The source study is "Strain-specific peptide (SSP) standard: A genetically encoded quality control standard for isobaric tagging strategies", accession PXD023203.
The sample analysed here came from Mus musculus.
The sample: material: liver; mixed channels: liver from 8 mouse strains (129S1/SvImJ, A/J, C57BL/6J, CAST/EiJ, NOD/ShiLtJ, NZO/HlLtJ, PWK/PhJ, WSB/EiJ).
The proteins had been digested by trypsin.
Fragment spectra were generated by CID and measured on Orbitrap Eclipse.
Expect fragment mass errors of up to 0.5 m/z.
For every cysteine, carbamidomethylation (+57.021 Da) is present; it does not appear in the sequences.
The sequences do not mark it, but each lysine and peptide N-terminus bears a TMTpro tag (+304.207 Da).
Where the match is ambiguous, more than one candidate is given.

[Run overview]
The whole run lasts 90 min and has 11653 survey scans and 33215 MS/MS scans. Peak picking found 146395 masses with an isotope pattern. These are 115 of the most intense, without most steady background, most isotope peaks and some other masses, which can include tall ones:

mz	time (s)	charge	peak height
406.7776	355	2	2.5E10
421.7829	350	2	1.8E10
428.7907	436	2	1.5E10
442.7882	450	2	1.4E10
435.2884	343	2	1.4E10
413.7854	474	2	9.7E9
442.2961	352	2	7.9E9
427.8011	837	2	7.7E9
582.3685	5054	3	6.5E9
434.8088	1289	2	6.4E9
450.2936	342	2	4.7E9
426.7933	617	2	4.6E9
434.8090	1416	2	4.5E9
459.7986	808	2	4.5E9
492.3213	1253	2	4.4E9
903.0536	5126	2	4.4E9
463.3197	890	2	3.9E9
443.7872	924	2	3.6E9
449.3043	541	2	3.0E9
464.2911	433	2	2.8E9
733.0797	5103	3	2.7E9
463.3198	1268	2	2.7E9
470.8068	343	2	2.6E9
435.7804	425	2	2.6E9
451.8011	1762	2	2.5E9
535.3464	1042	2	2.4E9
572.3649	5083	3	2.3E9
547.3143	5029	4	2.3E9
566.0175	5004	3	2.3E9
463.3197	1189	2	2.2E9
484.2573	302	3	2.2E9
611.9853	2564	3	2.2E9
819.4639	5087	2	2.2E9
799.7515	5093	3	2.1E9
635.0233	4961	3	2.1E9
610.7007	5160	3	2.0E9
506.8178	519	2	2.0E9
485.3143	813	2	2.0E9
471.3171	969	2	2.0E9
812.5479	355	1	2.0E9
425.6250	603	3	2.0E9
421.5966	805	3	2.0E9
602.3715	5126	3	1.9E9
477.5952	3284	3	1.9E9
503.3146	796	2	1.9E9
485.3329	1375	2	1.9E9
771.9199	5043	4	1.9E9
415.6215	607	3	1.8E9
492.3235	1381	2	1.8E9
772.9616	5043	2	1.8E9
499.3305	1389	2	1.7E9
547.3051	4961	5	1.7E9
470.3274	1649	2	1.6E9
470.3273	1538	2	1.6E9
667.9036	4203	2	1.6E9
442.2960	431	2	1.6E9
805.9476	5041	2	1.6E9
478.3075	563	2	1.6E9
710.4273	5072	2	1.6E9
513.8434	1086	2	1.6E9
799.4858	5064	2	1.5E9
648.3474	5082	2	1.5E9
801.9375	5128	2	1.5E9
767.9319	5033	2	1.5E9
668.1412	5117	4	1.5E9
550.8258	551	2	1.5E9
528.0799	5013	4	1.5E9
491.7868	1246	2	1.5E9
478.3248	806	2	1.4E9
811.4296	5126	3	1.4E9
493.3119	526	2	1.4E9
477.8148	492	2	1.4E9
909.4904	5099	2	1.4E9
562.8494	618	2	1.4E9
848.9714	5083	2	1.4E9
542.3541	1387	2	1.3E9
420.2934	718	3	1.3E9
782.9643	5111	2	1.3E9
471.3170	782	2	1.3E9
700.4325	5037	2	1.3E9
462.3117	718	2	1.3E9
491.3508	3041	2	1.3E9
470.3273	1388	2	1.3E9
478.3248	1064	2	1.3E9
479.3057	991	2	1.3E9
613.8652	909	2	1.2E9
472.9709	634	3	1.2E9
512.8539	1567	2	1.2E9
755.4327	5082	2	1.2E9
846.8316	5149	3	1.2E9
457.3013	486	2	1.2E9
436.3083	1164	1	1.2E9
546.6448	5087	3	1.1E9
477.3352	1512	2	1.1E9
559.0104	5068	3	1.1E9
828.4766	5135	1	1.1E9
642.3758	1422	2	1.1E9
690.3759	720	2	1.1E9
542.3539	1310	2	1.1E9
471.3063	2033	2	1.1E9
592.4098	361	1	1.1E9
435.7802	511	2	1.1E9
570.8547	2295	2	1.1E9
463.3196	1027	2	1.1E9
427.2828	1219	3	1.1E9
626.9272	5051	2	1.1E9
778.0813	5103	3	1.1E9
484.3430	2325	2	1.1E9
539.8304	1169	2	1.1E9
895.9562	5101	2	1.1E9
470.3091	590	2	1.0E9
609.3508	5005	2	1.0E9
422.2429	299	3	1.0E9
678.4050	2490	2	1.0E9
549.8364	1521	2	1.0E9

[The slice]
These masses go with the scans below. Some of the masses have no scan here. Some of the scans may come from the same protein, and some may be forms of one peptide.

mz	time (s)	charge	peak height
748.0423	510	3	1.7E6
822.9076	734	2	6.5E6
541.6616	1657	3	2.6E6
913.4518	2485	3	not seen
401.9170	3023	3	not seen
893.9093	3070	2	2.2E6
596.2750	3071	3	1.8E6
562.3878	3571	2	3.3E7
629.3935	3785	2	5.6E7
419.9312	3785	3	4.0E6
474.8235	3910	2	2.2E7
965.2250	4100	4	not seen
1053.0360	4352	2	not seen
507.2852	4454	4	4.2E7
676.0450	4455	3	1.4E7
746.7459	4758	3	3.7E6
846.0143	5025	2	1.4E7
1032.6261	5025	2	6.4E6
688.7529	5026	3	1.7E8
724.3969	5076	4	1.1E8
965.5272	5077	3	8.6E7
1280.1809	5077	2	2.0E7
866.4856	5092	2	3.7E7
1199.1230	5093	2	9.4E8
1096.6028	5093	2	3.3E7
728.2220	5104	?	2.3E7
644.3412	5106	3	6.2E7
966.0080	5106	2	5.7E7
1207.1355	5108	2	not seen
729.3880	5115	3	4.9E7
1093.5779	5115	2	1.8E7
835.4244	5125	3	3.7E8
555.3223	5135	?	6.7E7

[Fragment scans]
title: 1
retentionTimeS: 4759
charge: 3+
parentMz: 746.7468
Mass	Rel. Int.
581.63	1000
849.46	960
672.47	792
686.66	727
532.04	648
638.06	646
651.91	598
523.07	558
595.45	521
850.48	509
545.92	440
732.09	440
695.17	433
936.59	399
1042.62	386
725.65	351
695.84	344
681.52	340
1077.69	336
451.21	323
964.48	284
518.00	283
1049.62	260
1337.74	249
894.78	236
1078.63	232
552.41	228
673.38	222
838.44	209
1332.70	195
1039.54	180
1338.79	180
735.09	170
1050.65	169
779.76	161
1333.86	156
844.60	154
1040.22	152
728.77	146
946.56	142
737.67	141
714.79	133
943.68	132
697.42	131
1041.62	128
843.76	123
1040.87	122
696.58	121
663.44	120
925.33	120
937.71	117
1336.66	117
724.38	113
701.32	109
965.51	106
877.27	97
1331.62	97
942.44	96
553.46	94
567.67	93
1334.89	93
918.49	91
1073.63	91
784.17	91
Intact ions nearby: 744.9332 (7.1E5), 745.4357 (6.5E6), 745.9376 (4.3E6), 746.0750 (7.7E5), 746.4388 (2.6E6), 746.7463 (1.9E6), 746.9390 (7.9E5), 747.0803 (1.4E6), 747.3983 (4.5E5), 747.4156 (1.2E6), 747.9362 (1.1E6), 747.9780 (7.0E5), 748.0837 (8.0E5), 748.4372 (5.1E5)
Putative peptide: AYGIES[+27.9949]HVLSPAETK (65%); or AYGIESHVLS[+27.9949]PAETK (10%)
Assignments for the leading candidate:
451.21 → y1
545.92 → b7++
552.41 → y2
553.46 → y2 isotope
595.45 → b8++
651.91 → b9++
663.44 → y3-H2O
681.52 → y3
695.17 → b10++
701.32 → y10++
735.09 → b11-H2O++
779.76 → b12++
838.44 → b5
849.46 → y5
894.78 → b14++
918.49 → y6-H2O
936.59 → y6
937.71 → y6 isotope
1049.62 → y7
1050.65 → y7 isotope

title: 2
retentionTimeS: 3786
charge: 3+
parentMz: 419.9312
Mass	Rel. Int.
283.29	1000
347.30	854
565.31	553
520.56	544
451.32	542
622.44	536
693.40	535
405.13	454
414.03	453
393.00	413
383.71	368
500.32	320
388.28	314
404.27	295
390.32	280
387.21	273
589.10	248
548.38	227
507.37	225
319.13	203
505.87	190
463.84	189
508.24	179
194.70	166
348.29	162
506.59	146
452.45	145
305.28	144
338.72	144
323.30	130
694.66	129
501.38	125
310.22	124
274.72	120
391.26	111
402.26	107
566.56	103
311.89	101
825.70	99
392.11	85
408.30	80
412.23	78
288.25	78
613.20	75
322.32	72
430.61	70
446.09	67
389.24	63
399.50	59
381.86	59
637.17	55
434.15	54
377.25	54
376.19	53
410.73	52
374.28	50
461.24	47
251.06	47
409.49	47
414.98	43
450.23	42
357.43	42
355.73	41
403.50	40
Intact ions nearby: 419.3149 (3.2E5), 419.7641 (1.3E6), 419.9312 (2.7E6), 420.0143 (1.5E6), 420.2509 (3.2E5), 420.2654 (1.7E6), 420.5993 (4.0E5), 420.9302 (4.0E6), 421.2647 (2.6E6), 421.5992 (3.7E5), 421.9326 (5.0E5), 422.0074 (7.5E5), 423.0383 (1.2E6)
Putative peptide: FGGGALK (90%)
Assignments:
414.03 → p-H2O+++
451.32 → y1
452.45 → y1 isotope
548.38 → b3-H2O

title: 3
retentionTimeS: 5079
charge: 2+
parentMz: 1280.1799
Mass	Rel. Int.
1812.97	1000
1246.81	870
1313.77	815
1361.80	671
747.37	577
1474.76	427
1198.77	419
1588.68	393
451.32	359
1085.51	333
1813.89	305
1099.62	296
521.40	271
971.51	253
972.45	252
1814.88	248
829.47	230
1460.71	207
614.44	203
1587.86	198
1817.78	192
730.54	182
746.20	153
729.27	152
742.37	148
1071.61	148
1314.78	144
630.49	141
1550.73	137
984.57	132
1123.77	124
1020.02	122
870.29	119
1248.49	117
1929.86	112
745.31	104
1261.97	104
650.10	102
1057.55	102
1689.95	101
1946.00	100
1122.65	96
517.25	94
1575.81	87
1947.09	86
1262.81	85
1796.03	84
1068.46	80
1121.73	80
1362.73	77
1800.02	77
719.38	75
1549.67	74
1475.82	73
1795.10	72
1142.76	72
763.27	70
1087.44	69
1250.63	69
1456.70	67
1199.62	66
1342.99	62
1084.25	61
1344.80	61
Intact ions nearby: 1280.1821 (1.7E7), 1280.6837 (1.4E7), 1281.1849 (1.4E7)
Putative peptide: SEPEPQILDFQTQQYK (99%)
Assignments:
451.32 → y1
521.40 → b2
614.44 → y2
719.38 → a4
729.27 → b4-H2O
742.37 → y3
747.37 → b4
870.29 → y4
971.51 → y5
1020.02 → y14++
1057.55 → a7
1068.46 → b7-NH3
1085.51 → b7
1099.62 → y6
1198.77 → b8
1199.62 → b8 isotope
1246.81 → y7
1313.77 → b9
1314.78 → b9 isotope
1344.80 → y8-NH3
1361.80 → y8
1362.73 → y8 isotope
1456.70 → y9-H2O
1460.71 → b10
1474.76 → y9
1475.82 → y9 isotope
1587.86 → y10
1588.68 → b11
1689.95 → b12
1795.10 → y12-H2O
1796.03 → y12-H2O isotope
1800.02 → b13-H2O
1812.97 → y12
1813.89 → y12 isotope
1817.78 → b13
1946.00 → b14
1947.09 → b14 isotope

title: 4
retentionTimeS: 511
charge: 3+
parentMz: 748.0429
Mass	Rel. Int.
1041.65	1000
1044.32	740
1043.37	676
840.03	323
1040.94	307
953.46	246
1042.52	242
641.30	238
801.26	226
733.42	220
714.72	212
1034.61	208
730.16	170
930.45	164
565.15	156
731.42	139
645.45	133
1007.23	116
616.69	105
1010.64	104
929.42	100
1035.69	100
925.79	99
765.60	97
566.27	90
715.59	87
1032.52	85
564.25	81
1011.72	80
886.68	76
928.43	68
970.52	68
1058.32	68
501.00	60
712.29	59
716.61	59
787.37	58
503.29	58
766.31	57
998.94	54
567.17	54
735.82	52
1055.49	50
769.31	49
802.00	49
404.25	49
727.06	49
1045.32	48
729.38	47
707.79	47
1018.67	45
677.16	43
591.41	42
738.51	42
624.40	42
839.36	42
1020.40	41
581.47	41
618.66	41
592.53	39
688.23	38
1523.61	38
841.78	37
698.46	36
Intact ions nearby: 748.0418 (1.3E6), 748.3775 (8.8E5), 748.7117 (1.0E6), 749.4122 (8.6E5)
Putative peptide: SGDRGETGPAGPSGAP[+15.9949]GPAGAR (70%)
Assignments:
564.25 → b3
616.69 → b10++
641.30 → y7
645.45 → b11++
712.29 → y8
733.42 → y17++
769.31 → y9
801.26 → b15++
839.36 → y10-NH3
840.03 → y19++
886.68 → b17++
925.79 → y21++ or b18-H2O++
953.46 → y11
970.52 → b19++
998.94 → b20++
1010.64 → y12
1011.72 → y12 isotope
1034.61 → b21++

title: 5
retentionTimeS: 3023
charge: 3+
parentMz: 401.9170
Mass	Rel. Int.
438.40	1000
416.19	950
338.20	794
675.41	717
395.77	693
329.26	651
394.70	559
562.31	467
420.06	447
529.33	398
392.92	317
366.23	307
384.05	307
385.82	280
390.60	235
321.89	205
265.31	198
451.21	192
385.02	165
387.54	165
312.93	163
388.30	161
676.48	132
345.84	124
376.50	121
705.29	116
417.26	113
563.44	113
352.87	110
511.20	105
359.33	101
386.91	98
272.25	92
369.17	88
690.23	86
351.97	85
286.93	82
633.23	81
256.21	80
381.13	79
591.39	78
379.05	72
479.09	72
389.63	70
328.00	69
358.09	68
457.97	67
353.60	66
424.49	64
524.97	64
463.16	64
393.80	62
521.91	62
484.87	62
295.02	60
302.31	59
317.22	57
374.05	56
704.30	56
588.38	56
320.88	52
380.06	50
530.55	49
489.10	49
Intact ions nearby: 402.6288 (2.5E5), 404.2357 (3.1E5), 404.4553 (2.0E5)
Putative peptide: GTVLLSGPR (99%)
Assignments:
265.31 → y5++
272.25 → y2
321.89 → y6++
329.26 → y3
338.20 → b4++
385.82 → b5-H2O++
394.70 → b5++
416.19 → y4
417.26 → y4 isotope
438.40 → b6++
463.16 → b2
529.33 → y5
562.31 → b3
563.44 → b3 isotope
675.41 → b4
676.48 → b4 isotope

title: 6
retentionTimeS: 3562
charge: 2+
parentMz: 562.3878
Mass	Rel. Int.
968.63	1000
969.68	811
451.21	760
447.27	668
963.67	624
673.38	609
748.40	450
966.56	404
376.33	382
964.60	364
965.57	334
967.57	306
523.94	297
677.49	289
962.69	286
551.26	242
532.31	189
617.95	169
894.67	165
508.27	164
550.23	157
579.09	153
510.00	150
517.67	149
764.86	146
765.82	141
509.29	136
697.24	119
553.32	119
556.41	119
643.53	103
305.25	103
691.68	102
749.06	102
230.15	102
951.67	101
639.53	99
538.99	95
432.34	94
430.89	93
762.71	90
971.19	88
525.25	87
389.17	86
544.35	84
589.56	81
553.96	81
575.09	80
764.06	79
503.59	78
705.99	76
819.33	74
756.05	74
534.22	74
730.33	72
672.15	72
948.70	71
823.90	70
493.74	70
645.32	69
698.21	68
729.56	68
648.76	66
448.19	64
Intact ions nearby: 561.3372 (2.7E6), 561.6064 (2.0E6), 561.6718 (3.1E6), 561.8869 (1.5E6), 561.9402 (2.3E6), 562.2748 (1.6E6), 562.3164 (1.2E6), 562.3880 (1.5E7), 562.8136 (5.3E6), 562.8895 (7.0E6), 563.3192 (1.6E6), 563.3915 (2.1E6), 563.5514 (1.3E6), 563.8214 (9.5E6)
Putative peptide: unidentified

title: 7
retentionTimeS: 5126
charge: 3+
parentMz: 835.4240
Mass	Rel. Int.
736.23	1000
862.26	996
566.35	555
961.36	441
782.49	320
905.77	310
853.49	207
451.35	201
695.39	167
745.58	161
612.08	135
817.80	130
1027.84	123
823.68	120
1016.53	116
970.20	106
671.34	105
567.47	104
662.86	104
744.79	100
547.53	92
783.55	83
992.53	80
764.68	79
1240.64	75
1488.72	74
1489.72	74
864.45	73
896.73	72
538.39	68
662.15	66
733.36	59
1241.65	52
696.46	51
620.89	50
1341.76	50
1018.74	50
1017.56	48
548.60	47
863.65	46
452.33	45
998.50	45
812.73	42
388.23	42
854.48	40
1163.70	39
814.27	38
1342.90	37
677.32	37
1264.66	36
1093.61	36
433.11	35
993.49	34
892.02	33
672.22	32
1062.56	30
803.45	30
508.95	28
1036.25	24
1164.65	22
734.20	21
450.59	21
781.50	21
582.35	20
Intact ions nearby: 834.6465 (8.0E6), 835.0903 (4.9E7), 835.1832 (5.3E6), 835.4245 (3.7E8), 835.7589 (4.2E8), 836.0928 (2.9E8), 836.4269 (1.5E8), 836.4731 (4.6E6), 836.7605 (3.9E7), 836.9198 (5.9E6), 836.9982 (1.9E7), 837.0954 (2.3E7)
Putative peptide: AGSNVMQTFTFYASEDK (99%)
Assignments:
451.35 → y1
452.33 → y1 isotope
508.95 → y6++
538.39 → b8-H2O++
547.53 → b8++
566.35 → y2
567.47 → y2 isotope
582.35 → y7++
612.08 → b9-H2O++
620.89 → b9++
671.34 → b10++
677.32 → y3-H2O
695.39 → y3
696.46 → y3 isotope
733.36 → b5
734.20 → b5 isotope
736.23 → b11-H2O++
744.79 → b11++
782.49 → y4
783.55 → y4 isotope
853.49 → y5
854.48 → y5 isotope
862.26 → b13++
864.45 → b6
905.77 → b14++
961.36 → b15-H2O++
970.20 → b15++
992.53 → b7
993.49 → b7 isotope
998.50 → y6-H2O
1016.53 → y6
1017.56 → y6 isotope
1027.84 → b16++ or y15-H2O++
1093.61 → b8
1163.70 → y7
1164.65 → y7 isotope
1240.64 → b9
1241.65 → b9 isotope
1264.66 → y8
1341.76 → b10
1342.90 → b10 isotope
1488.72 → b11
1489.72 → b11 isotope

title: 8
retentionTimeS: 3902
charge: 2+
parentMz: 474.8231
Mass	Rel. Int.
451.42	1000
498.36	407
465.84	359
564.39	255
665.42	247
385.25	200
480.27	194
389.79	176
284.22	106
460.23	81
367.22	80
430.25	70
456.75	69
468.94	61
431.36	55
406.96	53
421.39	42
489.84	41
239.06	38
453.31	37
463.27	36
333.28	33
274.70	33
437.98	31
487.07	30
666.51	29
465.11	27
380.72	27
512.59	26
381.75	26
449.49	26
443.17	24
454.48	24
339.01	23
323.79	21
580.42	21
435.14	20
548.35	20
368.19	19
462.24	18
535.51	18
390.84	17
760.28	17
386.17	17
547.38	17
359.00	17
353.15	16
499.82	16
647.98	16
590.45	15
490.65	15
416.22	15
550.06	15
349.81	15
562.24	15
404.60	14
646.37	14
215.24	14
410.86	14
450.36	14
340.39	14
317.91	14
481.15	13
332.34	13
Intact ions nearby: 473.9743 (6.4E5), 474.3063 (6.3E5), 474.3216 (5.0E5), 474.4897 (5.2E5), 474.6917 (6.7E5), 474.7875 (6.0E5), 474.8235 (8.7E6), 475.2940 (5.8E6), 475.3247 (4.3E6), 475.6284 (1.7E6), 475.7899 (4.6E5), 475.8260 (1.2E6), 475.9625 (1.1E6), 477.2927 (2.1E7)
Putative peptide: not identified

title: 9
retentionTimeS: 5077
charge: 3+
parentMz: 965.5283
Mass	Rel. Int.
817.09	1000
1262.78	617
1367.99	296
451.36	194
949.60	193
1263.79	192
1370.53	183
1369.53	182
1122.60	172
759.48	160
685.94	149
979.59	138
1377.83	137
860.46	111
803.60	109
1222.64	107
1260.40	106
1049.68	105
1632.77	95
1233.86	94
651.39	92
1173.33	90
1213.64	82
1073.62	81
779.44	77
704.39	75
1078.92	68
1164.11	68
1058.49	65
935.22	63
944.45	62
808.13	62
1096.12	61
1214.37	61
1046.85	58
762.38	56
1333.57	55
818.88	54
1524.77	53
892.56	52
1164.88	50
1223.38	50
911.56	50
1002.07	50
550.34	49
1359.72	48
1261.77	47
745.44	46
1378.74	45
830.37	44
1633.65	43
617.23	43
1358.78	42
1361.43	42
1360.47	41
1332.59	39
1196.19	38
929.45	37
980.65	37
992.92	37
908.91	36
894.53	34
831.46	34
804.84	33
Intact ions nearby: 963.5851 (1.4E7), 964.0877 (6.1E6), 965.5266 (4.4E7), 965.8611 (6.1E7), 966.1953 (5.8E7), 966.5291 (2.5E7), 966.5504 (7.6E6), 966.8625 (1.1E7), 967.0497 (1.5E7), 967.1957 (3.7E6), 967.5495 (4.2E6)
Putative peptide: AGASIVGVNCHFDPSVSLQTVK (99%)
Assignments:
451.36 → y1
550.34 → y2
651.39 → y3
685.94 → b11++
704.39 → b5
759.48 → b12++
779.44 → y4
803.60 → b6
817.09 → b13++
860.46 → b7
892.56 → y5
908.91 → b15++
911.56 → y13++
949.60 → b16-H2O++
979.59 → y6
980.65 → y6 isotope
1002.07 → b17++
1049.68 → b18-H2O++
1058.49 → b18++
1073.62 → b9
1096.12 → y17++
1122.60 → b19++
1164.11 → b20-H2O++
1173.33 → b20++
1196.19 → y19++
1213.64 → b21-H2O++
1222.64 → b21++ or y20-H2O++
1260.40 → y21++
1262.78 → y9
1263.79 → y9 isotope
1359.72 → y10-H2O
1377.83 → y10
1378.74 → y10 isotope
1524.77 → y11
1632.77 → b13
1633.65 → b13 isotope

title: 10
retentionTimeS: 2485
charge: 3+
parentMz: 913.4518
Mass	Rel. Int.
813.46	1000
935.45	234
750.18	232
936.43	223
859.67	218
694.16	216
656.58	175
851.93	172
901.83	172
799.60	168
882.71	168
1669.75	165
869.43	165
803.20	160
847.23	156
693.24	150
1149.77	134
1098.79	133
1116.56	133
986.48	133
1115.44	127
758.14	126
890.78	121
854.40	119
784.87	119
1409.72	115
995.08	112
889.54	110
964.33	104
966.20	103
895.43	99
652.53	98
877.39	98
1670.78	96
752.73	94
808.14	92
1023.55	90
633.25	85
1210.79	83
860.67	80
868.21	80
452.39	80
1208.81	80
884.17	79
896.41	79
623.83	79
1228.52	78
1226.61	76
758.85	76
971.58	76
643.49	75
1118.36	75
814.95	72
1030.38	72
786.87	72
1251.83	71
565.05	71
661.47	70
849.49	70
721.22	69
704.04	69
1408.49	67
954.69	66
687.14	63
Putative peptide: ANSQTEPDSSSTLDSYGQNK picked at isotope +1 (90%)
Assignments:
565.05 → y2
661.47 → b10++
687.14 → b4-H2O
693.24 → y3
750.18 → y4
752.73 → y11++
786.87 → y12-H2O++
869.43 → b14++
895.43 → y5-H2O
901.83 → y14++
935.45 → b6
966.20 → y15++
1115.44 → y7
1228.52 → y8
1408.49 → b11

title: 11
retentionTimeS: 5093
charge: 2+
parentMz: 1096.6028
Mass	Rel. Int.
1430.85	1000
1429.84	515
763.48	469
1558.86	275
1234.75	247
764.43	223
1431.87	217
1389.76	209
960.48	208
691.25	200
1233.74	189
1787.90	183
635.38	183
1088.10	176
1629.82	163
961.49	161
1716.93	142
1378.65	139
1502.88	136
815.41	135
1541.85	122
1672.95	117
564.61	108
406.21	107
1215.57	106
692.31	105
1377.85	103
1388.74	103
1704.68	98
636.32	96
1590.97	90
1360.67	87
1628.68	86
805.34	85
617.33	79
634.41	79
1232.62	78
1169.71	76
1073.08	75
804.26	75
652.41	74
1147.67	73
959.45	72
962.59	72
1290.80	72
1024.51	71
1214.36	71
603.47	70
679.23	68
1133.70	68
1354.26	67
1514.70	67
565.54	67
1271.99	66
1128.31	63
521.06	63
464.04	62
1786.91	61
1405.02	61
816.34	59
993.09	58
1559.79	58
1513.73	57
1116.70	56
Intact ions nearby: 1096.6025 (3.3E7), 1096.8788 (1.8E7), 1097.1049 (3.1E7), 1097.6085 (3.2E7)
Putative peptide: TASAQPVSSVGVLGLGTMGR (99%)
Assignments:
406.21 → b1
464.04 → y4
521.06 → y5
634.41 → y6
635.38 → b4
636.32 → b4 isotope
691.25 → y7
692.31 → y7 isotope
763.48 → b5
764.43 → b5 isotope
804.26 → y8
815.41 → y17++
959.45 → b7
960.48 → y10
961.49 → y10 isotope
1116.70 → b9-NH3
1133.70 → b9
1215.57 → b10-NH3 or y13-H2O
1232.62 → b10
1233.74 → y13
1388.74 → b12
1429.84 → y15
1541.85 → b14-NH3
1558.86 → b14
1559.79 → b14 isotope
1628.68 → y17
1786.91 → y19

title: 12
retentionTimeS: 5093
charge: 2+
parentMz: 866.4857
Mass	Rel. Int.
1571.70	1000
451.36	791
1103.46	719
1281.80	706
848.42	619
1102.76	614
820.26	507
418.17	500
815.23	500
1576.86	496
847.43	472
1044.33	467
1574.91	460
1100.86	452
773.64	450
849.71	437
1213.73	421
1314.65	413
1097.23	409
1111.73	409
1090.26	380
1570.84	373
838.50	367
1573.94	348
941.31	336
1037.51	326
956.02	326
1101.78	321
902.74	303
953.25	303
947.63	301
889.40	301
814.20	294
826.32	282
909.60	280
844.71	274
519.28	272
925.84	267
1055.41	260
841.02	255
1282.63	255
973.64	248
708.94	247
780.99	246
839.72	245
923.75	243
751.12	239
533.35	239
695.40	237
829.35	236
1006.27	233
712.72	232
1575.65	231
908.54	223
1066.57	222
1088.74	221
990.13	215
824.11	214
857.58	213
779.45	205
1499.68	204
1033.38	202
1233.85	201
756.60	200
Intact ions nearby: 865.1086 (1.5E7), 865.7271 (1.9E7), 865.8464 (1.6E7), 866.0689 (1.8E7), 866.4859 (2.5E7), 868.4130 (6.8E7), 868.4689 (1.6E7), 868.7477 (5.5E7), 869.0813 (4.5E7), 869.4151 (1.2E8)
Putative peptide: LTFLEEEDK (99%)
Assignments:
418.17 → b1
451.36 → y1
519.28 → b2
695.40 → y3
779.45 → b4
857.58 → p-H2O++
908.54 → b5
953.25 → y5
1037.51 → b6
1066.57 → y6
1213.73 → y7
1281.80 → b8
1282.63 → b8 isotope
1314.65 → y8

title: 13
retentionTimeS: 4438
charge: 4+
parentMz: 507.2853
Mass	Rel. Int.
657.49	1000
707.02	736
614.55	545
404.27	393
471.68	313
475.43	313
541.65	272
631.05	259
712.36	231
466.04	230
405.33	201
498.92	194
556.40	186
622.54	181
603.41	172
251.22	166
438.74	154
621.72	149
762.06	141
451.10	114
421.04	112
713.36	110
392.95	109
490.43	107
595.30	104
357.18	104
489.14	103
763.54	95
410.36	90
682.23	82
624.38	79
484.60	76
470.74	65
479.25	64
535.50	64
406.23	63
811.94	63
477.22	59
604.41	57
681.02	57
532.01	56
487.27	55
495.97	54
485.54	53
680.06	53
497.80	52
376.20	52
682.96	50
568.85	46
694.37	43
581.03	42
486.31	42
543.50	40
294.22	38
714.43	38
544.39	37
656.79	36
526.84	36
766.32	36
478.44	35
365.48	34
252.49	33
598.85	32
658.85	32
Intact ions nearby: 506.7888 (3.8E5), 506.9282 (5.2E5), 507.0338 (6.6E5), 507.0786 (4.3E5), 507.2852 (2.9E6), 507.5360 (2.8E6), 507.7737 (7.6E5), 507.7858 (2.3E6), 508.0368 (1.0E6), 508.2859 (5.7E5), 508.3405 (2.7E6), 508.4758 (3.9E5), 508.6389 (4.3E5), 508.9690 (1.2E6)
Putative peptide: VPLVAMHHAYVVTER (99%)
Assignments:
404.27 → b1
438.74 → y11+++
471.68 → y12+++
475.43 → b10+++
526.84 → b7++
541.65 → b12+++ or y14+++
556.40 → y9++
595.30 → b8++
603.41 → y5
604.41 → y5 isotope
614.55 → b3
621.72 → y10++ or b9-H2O++
631.05 → b9++
657.49 → y11++
707.02 → y12++
712.36 → b10++
762.06 → b11++
763.54 → y13++

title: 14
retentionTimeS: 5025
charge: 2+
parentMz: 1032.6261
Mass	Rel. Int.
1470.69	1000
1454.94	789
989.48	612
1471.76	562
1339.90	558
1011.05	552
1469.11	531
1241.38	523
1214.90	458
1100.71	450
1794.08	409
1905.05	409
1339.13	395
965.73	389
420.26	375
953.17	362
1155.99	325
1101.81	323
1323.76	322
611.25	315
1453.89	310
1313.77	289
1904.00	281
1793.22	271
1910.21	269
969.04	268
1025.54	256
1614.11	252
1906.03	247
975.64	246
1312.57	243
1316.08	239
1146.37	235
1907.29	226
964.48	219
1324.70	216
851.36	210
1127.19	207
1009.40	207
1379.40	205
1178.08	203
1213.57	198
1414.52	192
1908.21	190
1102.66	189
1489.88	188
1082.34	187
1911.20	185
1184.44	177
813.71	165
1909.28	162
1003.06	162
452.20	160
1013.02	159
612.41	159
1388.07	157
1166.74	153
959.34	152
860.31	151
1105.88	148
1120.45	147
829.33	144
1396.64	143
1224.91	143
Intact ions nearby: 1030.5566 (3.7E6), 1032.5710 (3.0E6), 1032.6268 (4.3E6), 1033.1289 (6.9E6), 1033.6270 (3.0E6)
Putative peptide: FAQTVIGKPIEPR (90%)
Assignments:
452.20 → b1
611.25 → y5
612.41 → y5 isotope
851.36 → b5
964.48 → b6
1100.71 → y7
1101.81 → y7 isotope
1213.57 → y8
1453.89 → b8
1793.22 → b11

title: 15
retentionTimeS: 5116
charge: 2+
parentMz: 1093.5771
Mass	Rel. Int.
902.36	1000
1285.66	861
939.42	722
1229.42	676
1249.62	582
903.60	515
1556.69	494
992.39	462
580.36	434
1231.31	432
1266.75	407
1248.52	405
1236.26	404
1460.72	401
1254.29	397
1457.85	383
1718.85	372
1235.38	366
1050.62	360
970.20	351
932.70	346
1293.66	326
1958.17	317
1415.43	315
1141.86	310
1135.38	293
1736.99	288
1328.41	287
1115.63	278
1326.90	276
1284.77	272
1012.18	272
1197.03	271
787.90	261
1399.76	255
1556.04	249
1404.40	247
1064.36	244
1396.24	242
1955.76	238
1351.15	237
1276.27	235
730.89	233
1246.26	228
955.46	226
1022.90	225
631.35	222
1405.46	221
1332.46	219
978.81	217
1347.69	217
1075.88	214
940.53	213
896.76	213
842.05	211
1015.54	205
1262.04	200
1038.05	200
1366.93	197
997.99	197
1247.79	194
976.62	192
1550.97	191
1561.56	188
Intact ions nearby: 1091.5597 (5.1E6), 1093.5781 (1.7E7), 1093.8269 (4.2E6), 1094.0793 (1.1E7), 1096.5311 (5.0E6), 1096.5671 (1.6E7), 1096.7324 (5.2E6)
Putative peptide: YYVGDTEDVLFEK (95%)
Assignments:
580.36 → y2
631.35 → b2
902.36 → b5
939.42 → y5
940.53 → y5 isotope
1229.42 → b8-H2O
1284.77 → y8
1399.76 → y9
1718.85 → y12

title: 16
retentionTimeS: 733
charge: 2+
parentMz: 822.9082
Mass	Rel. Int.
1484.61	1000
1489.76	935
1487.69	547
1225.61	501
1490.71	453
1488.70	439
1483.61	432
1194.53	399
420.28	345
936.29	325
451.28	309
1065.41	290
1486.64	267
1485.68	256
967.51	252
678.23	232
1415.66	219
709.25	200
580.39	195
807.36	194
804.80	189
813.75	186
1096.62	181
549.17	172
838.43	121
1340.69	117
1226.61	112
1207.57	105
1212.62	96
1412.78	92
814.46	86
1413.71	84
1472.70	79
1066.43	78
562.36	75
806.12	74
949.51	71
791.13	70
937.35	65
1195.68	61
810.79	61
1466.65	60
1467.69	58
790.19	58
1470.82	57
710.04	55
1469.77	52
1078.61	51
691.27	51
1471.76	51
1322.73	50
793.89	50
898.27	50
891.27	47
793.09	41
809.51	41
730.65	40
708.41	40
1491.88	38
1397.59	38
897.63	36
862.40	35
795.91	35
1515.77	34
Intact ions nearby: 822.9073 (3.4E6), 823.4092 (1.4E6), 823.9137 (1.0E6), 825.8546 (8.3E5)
Putative peptide: DEEEEEEK (99%)
Assignments:
420.28 → b1
451.28 → y1
549.17 → b2 or y6++
562.36 → y2-H2O
580.39 → y2
678.23 → b3
709.25 → y3
807.36 → b4
813.75 → p-H2O++
838.43 → y4
936.29 → b5
937.35 → b5 isotope
949.51 → y5-H2O
967.51 → y5
1065.41 → b6
1066.43 → b6 isotope
1078.61 → y6-H2O
1096.62 → y6
1194.53 → b7
1195.68 → b7 isotope
1207.57 → y7-H2O
1225.61 → y7
1226.61 → y7 isotope

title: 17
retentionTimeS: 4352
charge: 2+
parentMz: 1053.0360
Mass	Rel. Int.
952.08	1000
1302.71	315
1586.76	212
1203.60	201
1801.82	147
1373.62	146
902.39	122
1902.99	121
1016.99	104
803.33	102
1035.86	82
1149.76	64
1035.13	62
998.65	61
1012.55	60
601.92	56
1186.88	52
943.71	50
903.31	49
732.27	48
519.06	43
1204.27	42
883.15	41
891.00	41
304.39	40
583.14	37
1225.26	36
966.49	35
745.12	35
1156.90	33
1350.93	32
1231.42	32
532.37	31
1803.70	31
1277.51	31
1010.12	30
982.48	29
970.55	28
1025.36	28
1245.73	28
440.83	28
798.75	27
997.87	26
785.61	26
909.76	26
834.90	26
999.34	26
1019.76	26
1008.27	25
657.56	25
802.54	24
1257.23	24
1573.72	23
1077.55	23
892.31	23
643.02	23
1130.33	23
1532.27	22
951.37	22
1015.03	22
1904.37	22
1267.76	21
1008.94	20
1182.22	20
Putative peptide: QVADEGDALVAGGVSQTPS (90%)
Assignments:
519.06 → y5
532.37 → b2
732.27 → y8
803.33 → y9
902.39 → y10
903.31 → y10 isotope
1203.60 → b9
1302.71 → b10
1373.62 → b11
1573.72 → y17
1586.76 → b14
1801.82 → b16
1902.99 → b17

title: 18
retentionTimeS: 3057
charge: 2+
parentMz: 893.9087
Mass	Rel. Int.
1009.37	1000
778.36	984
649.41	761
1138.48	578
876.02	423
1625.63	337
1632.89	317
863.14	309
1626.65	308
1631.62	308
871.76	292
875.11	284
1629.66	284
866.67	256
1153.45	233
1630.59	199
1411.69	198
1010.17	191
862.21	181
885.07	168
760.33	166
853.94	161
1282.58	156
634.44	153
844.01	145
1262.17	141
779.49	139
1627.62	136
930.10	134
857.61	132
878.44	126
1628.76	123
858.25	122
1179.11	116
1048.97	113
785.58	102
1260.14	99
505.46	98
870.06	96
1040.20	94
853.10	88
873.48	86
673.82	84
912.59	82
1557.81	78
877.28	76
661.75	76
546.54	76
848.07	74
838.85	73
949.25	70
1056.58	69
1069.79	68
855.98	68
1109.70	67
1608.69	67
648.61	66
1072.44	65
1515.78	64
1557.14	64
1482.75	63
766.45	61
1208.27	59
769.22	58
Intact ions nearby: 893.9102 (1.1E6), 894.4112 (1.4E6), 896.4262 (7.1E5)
Putative peptide: AEEMEDEPFTER (90%)
Assignments:
505.46 → b2
634.44 → b3
649.41 → y5
760.33 → y6-H2O
778.36 → y6
779.49 → y6 isotope
885.07 → p-H2O++
1009.37 → b6
1010.17 → b6 isotope
1138.48 → b7
1153.45 → y9
1282.58 → y10
1411.69 → y11

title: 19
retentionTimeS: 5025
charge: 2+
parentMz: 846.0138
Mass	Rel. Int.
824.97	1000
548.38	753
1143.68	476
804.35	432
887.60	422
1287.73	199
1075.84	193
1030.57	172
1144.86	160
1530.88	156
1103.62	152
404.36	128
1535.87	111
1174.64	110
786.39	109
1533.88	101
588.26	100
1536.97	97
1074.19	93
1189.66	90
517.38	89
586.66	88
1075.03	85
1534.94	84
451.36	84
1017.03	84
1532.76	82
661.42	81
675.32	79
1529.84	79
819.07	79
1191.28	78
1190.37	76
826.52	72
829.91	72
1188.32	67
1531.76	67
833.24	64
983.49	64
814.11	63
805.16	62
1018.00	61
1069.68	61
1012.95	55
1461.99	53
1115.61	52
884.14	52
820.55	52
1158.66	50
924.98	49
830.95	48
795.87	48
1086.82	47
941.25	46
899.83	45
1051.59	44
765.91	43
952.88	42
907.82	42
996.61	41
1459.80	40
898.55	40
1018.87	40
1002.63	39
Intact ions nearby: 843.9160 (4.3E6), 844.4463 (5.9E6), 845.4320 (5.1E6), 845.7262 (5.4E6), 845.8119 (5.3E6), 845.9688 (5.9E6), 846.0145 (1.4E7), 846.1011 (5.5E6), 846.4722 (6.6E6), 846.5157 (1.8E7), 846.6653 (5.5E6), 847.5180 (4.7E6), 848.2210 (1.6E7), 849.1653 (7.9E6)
Putative peptide: VLASEPEIPK (99%)
Assignments:
404.36 → b1
451.36 → y1
517.38 → b2
548.38 → y2
588.26 → b3 or y8++
661.42 → y3
675.32 → b4
786.39 → b5-H2O
804.35 → b5
805.16 → b5 isotope
887.60 → y5
1002.63 → a7
1030.57 → b7
1103.62 → y7
1143.68 → b8
1144.86 → b8 isotope
1174.64 → y8
1287.73 → y9

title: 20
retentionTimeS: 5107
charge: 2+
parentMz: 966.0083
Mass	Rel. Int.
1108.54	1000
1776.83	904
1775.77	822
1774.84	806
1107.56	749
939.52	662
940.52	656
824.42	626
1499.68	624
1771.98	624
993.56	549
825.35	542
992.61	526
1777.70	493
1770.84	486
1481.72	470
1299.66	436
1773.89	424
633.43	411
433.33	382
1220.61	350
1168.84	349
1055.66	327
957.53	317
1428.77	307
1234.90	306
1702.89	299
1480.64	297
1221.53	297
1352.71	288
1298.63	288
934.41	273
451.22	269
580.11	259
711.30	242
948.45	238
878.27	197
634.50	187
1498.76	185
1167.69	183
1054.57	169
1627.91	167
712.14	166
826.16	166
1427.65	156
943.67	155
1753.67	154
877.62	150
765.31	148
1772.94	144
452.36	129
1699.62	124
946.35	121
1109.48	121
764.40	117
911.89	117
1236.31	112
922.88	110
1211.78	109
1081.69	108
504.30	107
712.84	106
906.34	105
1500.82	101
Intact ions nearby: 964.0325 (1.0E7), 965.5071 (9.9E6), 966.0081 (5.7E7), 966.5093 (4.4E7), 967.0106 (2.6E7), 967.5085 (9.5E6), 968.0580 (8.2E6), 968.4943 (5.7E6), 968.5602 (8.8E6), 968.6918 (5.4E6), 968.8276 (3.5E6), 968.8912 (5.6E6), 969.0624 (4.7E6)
Putative peptide: QAEMLDDLMEK (99%)
Assignments:
433.33 → b1
451.22 → y1
504.30 → b2
633.43 → b3
634.50 → b3 isotope
711.30 → y3
764.40 → b4
824.42 → y4
877.62 → b5
939.52 → y5
992.61 → b6
1054.57 → y6
1107.56 → b7
1167.69 → y7
1220.61 → b8
1221.53 → b8 isotope
1298.63 → y8
1427.65 → y9
1480.64 → b10
1498.76 → y10

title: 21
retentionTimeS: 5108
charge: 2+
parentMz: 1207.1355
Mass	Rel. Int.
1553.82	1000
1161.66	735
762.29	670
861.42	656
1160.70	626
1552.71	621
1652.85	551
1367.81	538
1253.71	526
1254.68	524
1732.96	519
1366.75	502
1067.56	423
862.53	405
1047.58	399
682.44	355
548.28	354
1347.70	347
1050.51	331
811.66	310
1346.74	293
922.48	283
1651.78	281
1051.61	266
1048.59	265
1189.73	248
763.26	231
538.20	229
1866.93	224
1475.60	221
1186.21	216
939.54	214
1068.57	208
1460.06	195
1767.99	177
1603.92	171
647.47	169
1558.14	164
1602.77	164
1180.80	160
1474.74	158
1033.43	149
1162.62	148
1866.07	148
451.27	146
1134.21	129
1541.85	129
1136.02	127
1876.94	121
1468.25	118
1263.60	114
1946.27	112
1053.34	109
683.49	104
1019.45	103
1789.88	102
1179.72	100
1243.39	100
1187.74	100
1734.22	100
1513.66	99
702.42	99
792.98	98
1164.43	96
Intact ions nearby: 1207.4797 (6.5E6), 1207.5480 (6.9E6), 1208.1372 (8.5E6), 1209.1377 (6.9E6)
Putative peptide: QDVDVWLWQQEGSSK (99%)
Assignments:
451.27 → y1
548.28 → b2
647.47 → b3
682.44 → y4
683.49 → y4 isotope
762.29 → b4
763.26 → b4 isotope
811.66 → y5
861.42 → b5
862.53 → b5 isotope
922.48 → y6-NH3
939.54 → y6
1047.58 → b6
1048.59 → b6 isotope
1050.51 → y7-NH3
1051.61 → y7-NH3 isotope
1067.56 → y7
1068.57 → y7 isotope
1160.70 → b7
1253.71 → y8
1254.68 → y8 isotope
1346.74 → b8
1366.75 → y9
1367.81 → y9 isotope
1474.74 → b9
1552.71 → y10
1602.77 → b10
1603.92 → b10 isotope
1651.78 → y11
1866.07 → y13

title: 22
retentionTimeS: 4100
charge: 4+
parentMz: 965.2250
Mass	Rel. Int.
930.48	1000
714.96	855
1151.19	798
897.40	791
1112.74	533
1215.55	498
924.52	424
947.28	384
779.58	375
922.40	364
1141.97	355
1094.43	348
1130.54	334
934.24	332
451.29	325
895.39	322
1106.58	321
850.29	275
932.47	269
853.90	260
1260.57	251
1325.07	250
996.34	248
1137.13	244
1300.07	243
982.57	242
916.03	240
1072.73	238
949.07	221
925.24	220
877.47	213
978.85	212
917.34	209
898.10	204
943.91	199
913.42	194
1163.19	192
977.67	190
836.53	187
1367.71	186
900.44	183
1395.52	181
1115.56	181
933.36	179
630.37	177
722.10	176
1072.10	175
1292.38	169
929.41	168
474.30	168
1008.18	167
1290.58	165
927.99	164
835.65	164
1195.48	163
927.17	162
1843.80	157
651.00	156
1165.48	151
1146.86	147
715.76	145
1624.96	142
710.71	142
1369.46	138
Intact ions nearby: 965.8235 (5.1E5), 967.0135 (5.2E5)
Putative peptide: GEGESPPVNGTDEAAGATGDAIEPAPPSQEAEAK (90%)
Assignments:
451.29 → y1
714.96 → y11++
779.58 → y12++
913.42 → b17-H2O++
922.40 → b17++
1008.18 → y17++
1072.10 → y19++
1094.43 → b21++
1141.97 → b22-H2O++
1151.19 → b22++
1215.55 → b23++
1260.57 → y9
1290.58 → b25-H2O++
1300.07 → b25++
1843.80 → b17

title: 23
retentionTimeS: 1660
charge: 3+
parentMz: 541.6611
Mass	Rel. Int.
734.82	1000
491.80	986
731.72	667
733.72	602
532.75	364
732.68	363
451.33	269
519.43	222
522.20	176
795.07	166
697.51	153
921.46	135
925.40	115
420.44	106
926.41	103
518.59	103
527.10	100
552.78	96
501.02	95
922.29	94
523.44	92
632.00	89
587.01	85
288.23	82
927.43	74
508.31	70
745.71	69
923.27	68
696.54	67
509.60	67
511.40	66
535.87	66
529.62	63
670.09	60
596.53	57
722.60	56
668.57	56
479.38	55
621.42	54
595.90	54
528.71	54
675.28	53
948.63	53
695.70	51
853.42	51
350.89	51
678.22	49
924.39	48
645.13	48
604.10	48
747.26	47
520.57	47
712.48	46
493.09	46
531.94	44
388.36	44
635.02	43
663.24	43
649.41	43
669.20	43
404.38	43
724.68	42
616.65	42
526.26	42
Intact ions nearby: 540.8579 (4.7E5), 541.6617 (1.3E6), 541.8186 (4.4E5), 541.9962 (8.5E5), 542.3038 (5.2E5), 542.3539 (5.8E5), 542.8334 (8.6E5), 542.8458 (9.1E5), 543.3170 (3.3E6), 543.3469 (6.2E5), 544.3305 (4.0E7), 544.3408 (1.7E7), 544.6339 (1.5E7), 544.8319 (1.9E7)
Putative peptide: VDRPETAVK (90%)
Assignments:
404.38 → b1
451.33 → y1
519.43 → b2
520.57 → b2 isotope
552.78 → y7++
587.01 → b8++
621.42 → y3
675.28 → b3
722.60 → y4
948.63 → y6

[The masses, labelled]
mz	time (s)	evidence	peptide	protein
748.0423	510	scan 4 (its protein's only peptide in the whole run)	SGDRGETGPAGPSGAP[+15.9949]GPAGAR (uncertain)	Col3a1, if the peptide is right (rests on one peptide)
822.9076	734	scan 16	DEEEEEEK	Canx (or a close relative)
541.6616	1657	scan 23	VDRPETAVK	Acad10
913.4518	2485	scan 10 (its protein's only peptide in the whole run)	ANSQTEPDSSSTLDSYGQNK picked at isotope +1	Slc2a9 (rests on one peptide)
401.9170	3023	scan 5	GTVLLSGPR	Rpl18
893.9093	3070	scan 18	AEEMEDEPFTER	Thrap3
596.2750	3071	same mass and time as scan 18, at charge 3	AEEMEDEPFTER	Thrap3
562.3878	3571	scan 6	unknown	-
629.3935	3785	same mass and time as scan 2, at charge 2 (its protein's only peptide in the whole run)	FGGGALK	Rabl3 (rests on one peptide)
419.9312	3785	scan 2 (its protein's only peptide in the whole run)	FGGGALK	Rabl3 (rests on one peptide)
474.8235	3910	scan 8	unknown	-
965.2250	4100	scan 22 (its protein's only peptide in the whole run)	GEGESPPVNGTDEAAGATGDAIEPAPPSQEAEAK	Marcksl1 (rests on one peptide)
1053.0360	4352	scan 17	QVADEGDALVAGGVSQTPS	Bhmt
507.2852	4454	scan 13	VPLVAMHHAYVVTER	Sardh
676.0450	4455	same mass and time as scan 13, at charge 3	VPLVAMHHAYVVTER	Sardh
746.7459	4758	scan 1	AYGIES[+27.9949]HVLSPAETK (uncertain)	Sardh, if the peptide is right
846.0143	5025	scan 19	VLASEPEIPK	Ak2
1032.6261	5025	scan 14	FAQTVIGKPIEPR	Ehhadh
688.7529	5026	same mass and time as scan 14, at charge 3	FAQTVIGKPIEPR	Ehhadh
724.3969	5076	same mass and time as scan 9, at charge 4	AGASIVGVNCHFDPSVSLQTVK	Bhmt
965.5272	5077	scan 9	AGASIVGVNCHFDPSVSLQTVK	Bhmt
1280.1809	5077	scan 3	SEPEPQILDFQTQQYK	Acox1
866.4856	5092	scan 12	LTFLEEEDK	Dpp3
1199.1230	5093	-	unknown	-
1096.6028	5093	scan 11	TASAQPVSSVGVLGLGTMGR	Ehhadh
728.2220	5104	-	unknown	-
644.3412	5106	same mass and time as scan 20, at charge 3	QAEMLDDLMEK	Ak2
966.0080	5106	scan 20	QAEMLDDLMEK	Ak2
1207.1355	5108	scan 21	QDVDVWLWQQEGSSK	Haao
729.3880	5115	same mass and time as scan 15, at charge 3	YYVGDTEDVLFEK	Haao
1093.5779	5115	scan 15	YYVGDTEDVLFEK	Haao
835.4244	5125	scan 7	AGSNVMQTFTFYASEDK	Bhmt
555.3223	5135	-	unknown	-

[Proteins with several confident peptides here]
- Scans 7, 9 and 17: 3 peptides of Betaine--homocysteine S-methyltransferase 1 (Bhmt, O35490). These scans cover residues 66-82, 109-127 and 208-229 of its 407 residues.
- Scans 11 and 14: 2 peptides of Peroxisomal bifunctional enzyme (Ehhadh, Q9DBM2). These scans cover residues 182-194 and 289-308 of its 718 residues.
- Scans 15 and 21: 2 peptides of 3-hydroxyanthranilate 3,4-dioxygenase (Haao, Q78JT3). These scans cover residues 118-130 and 224-238 of its 286 residues.
- Scans 19 and 20: 2 peptides of Adenylate kinase 2, mitochondrial (Ak2, Q9WTP6). These scans cover residues 5-14 and 107-117 of its 239 residues.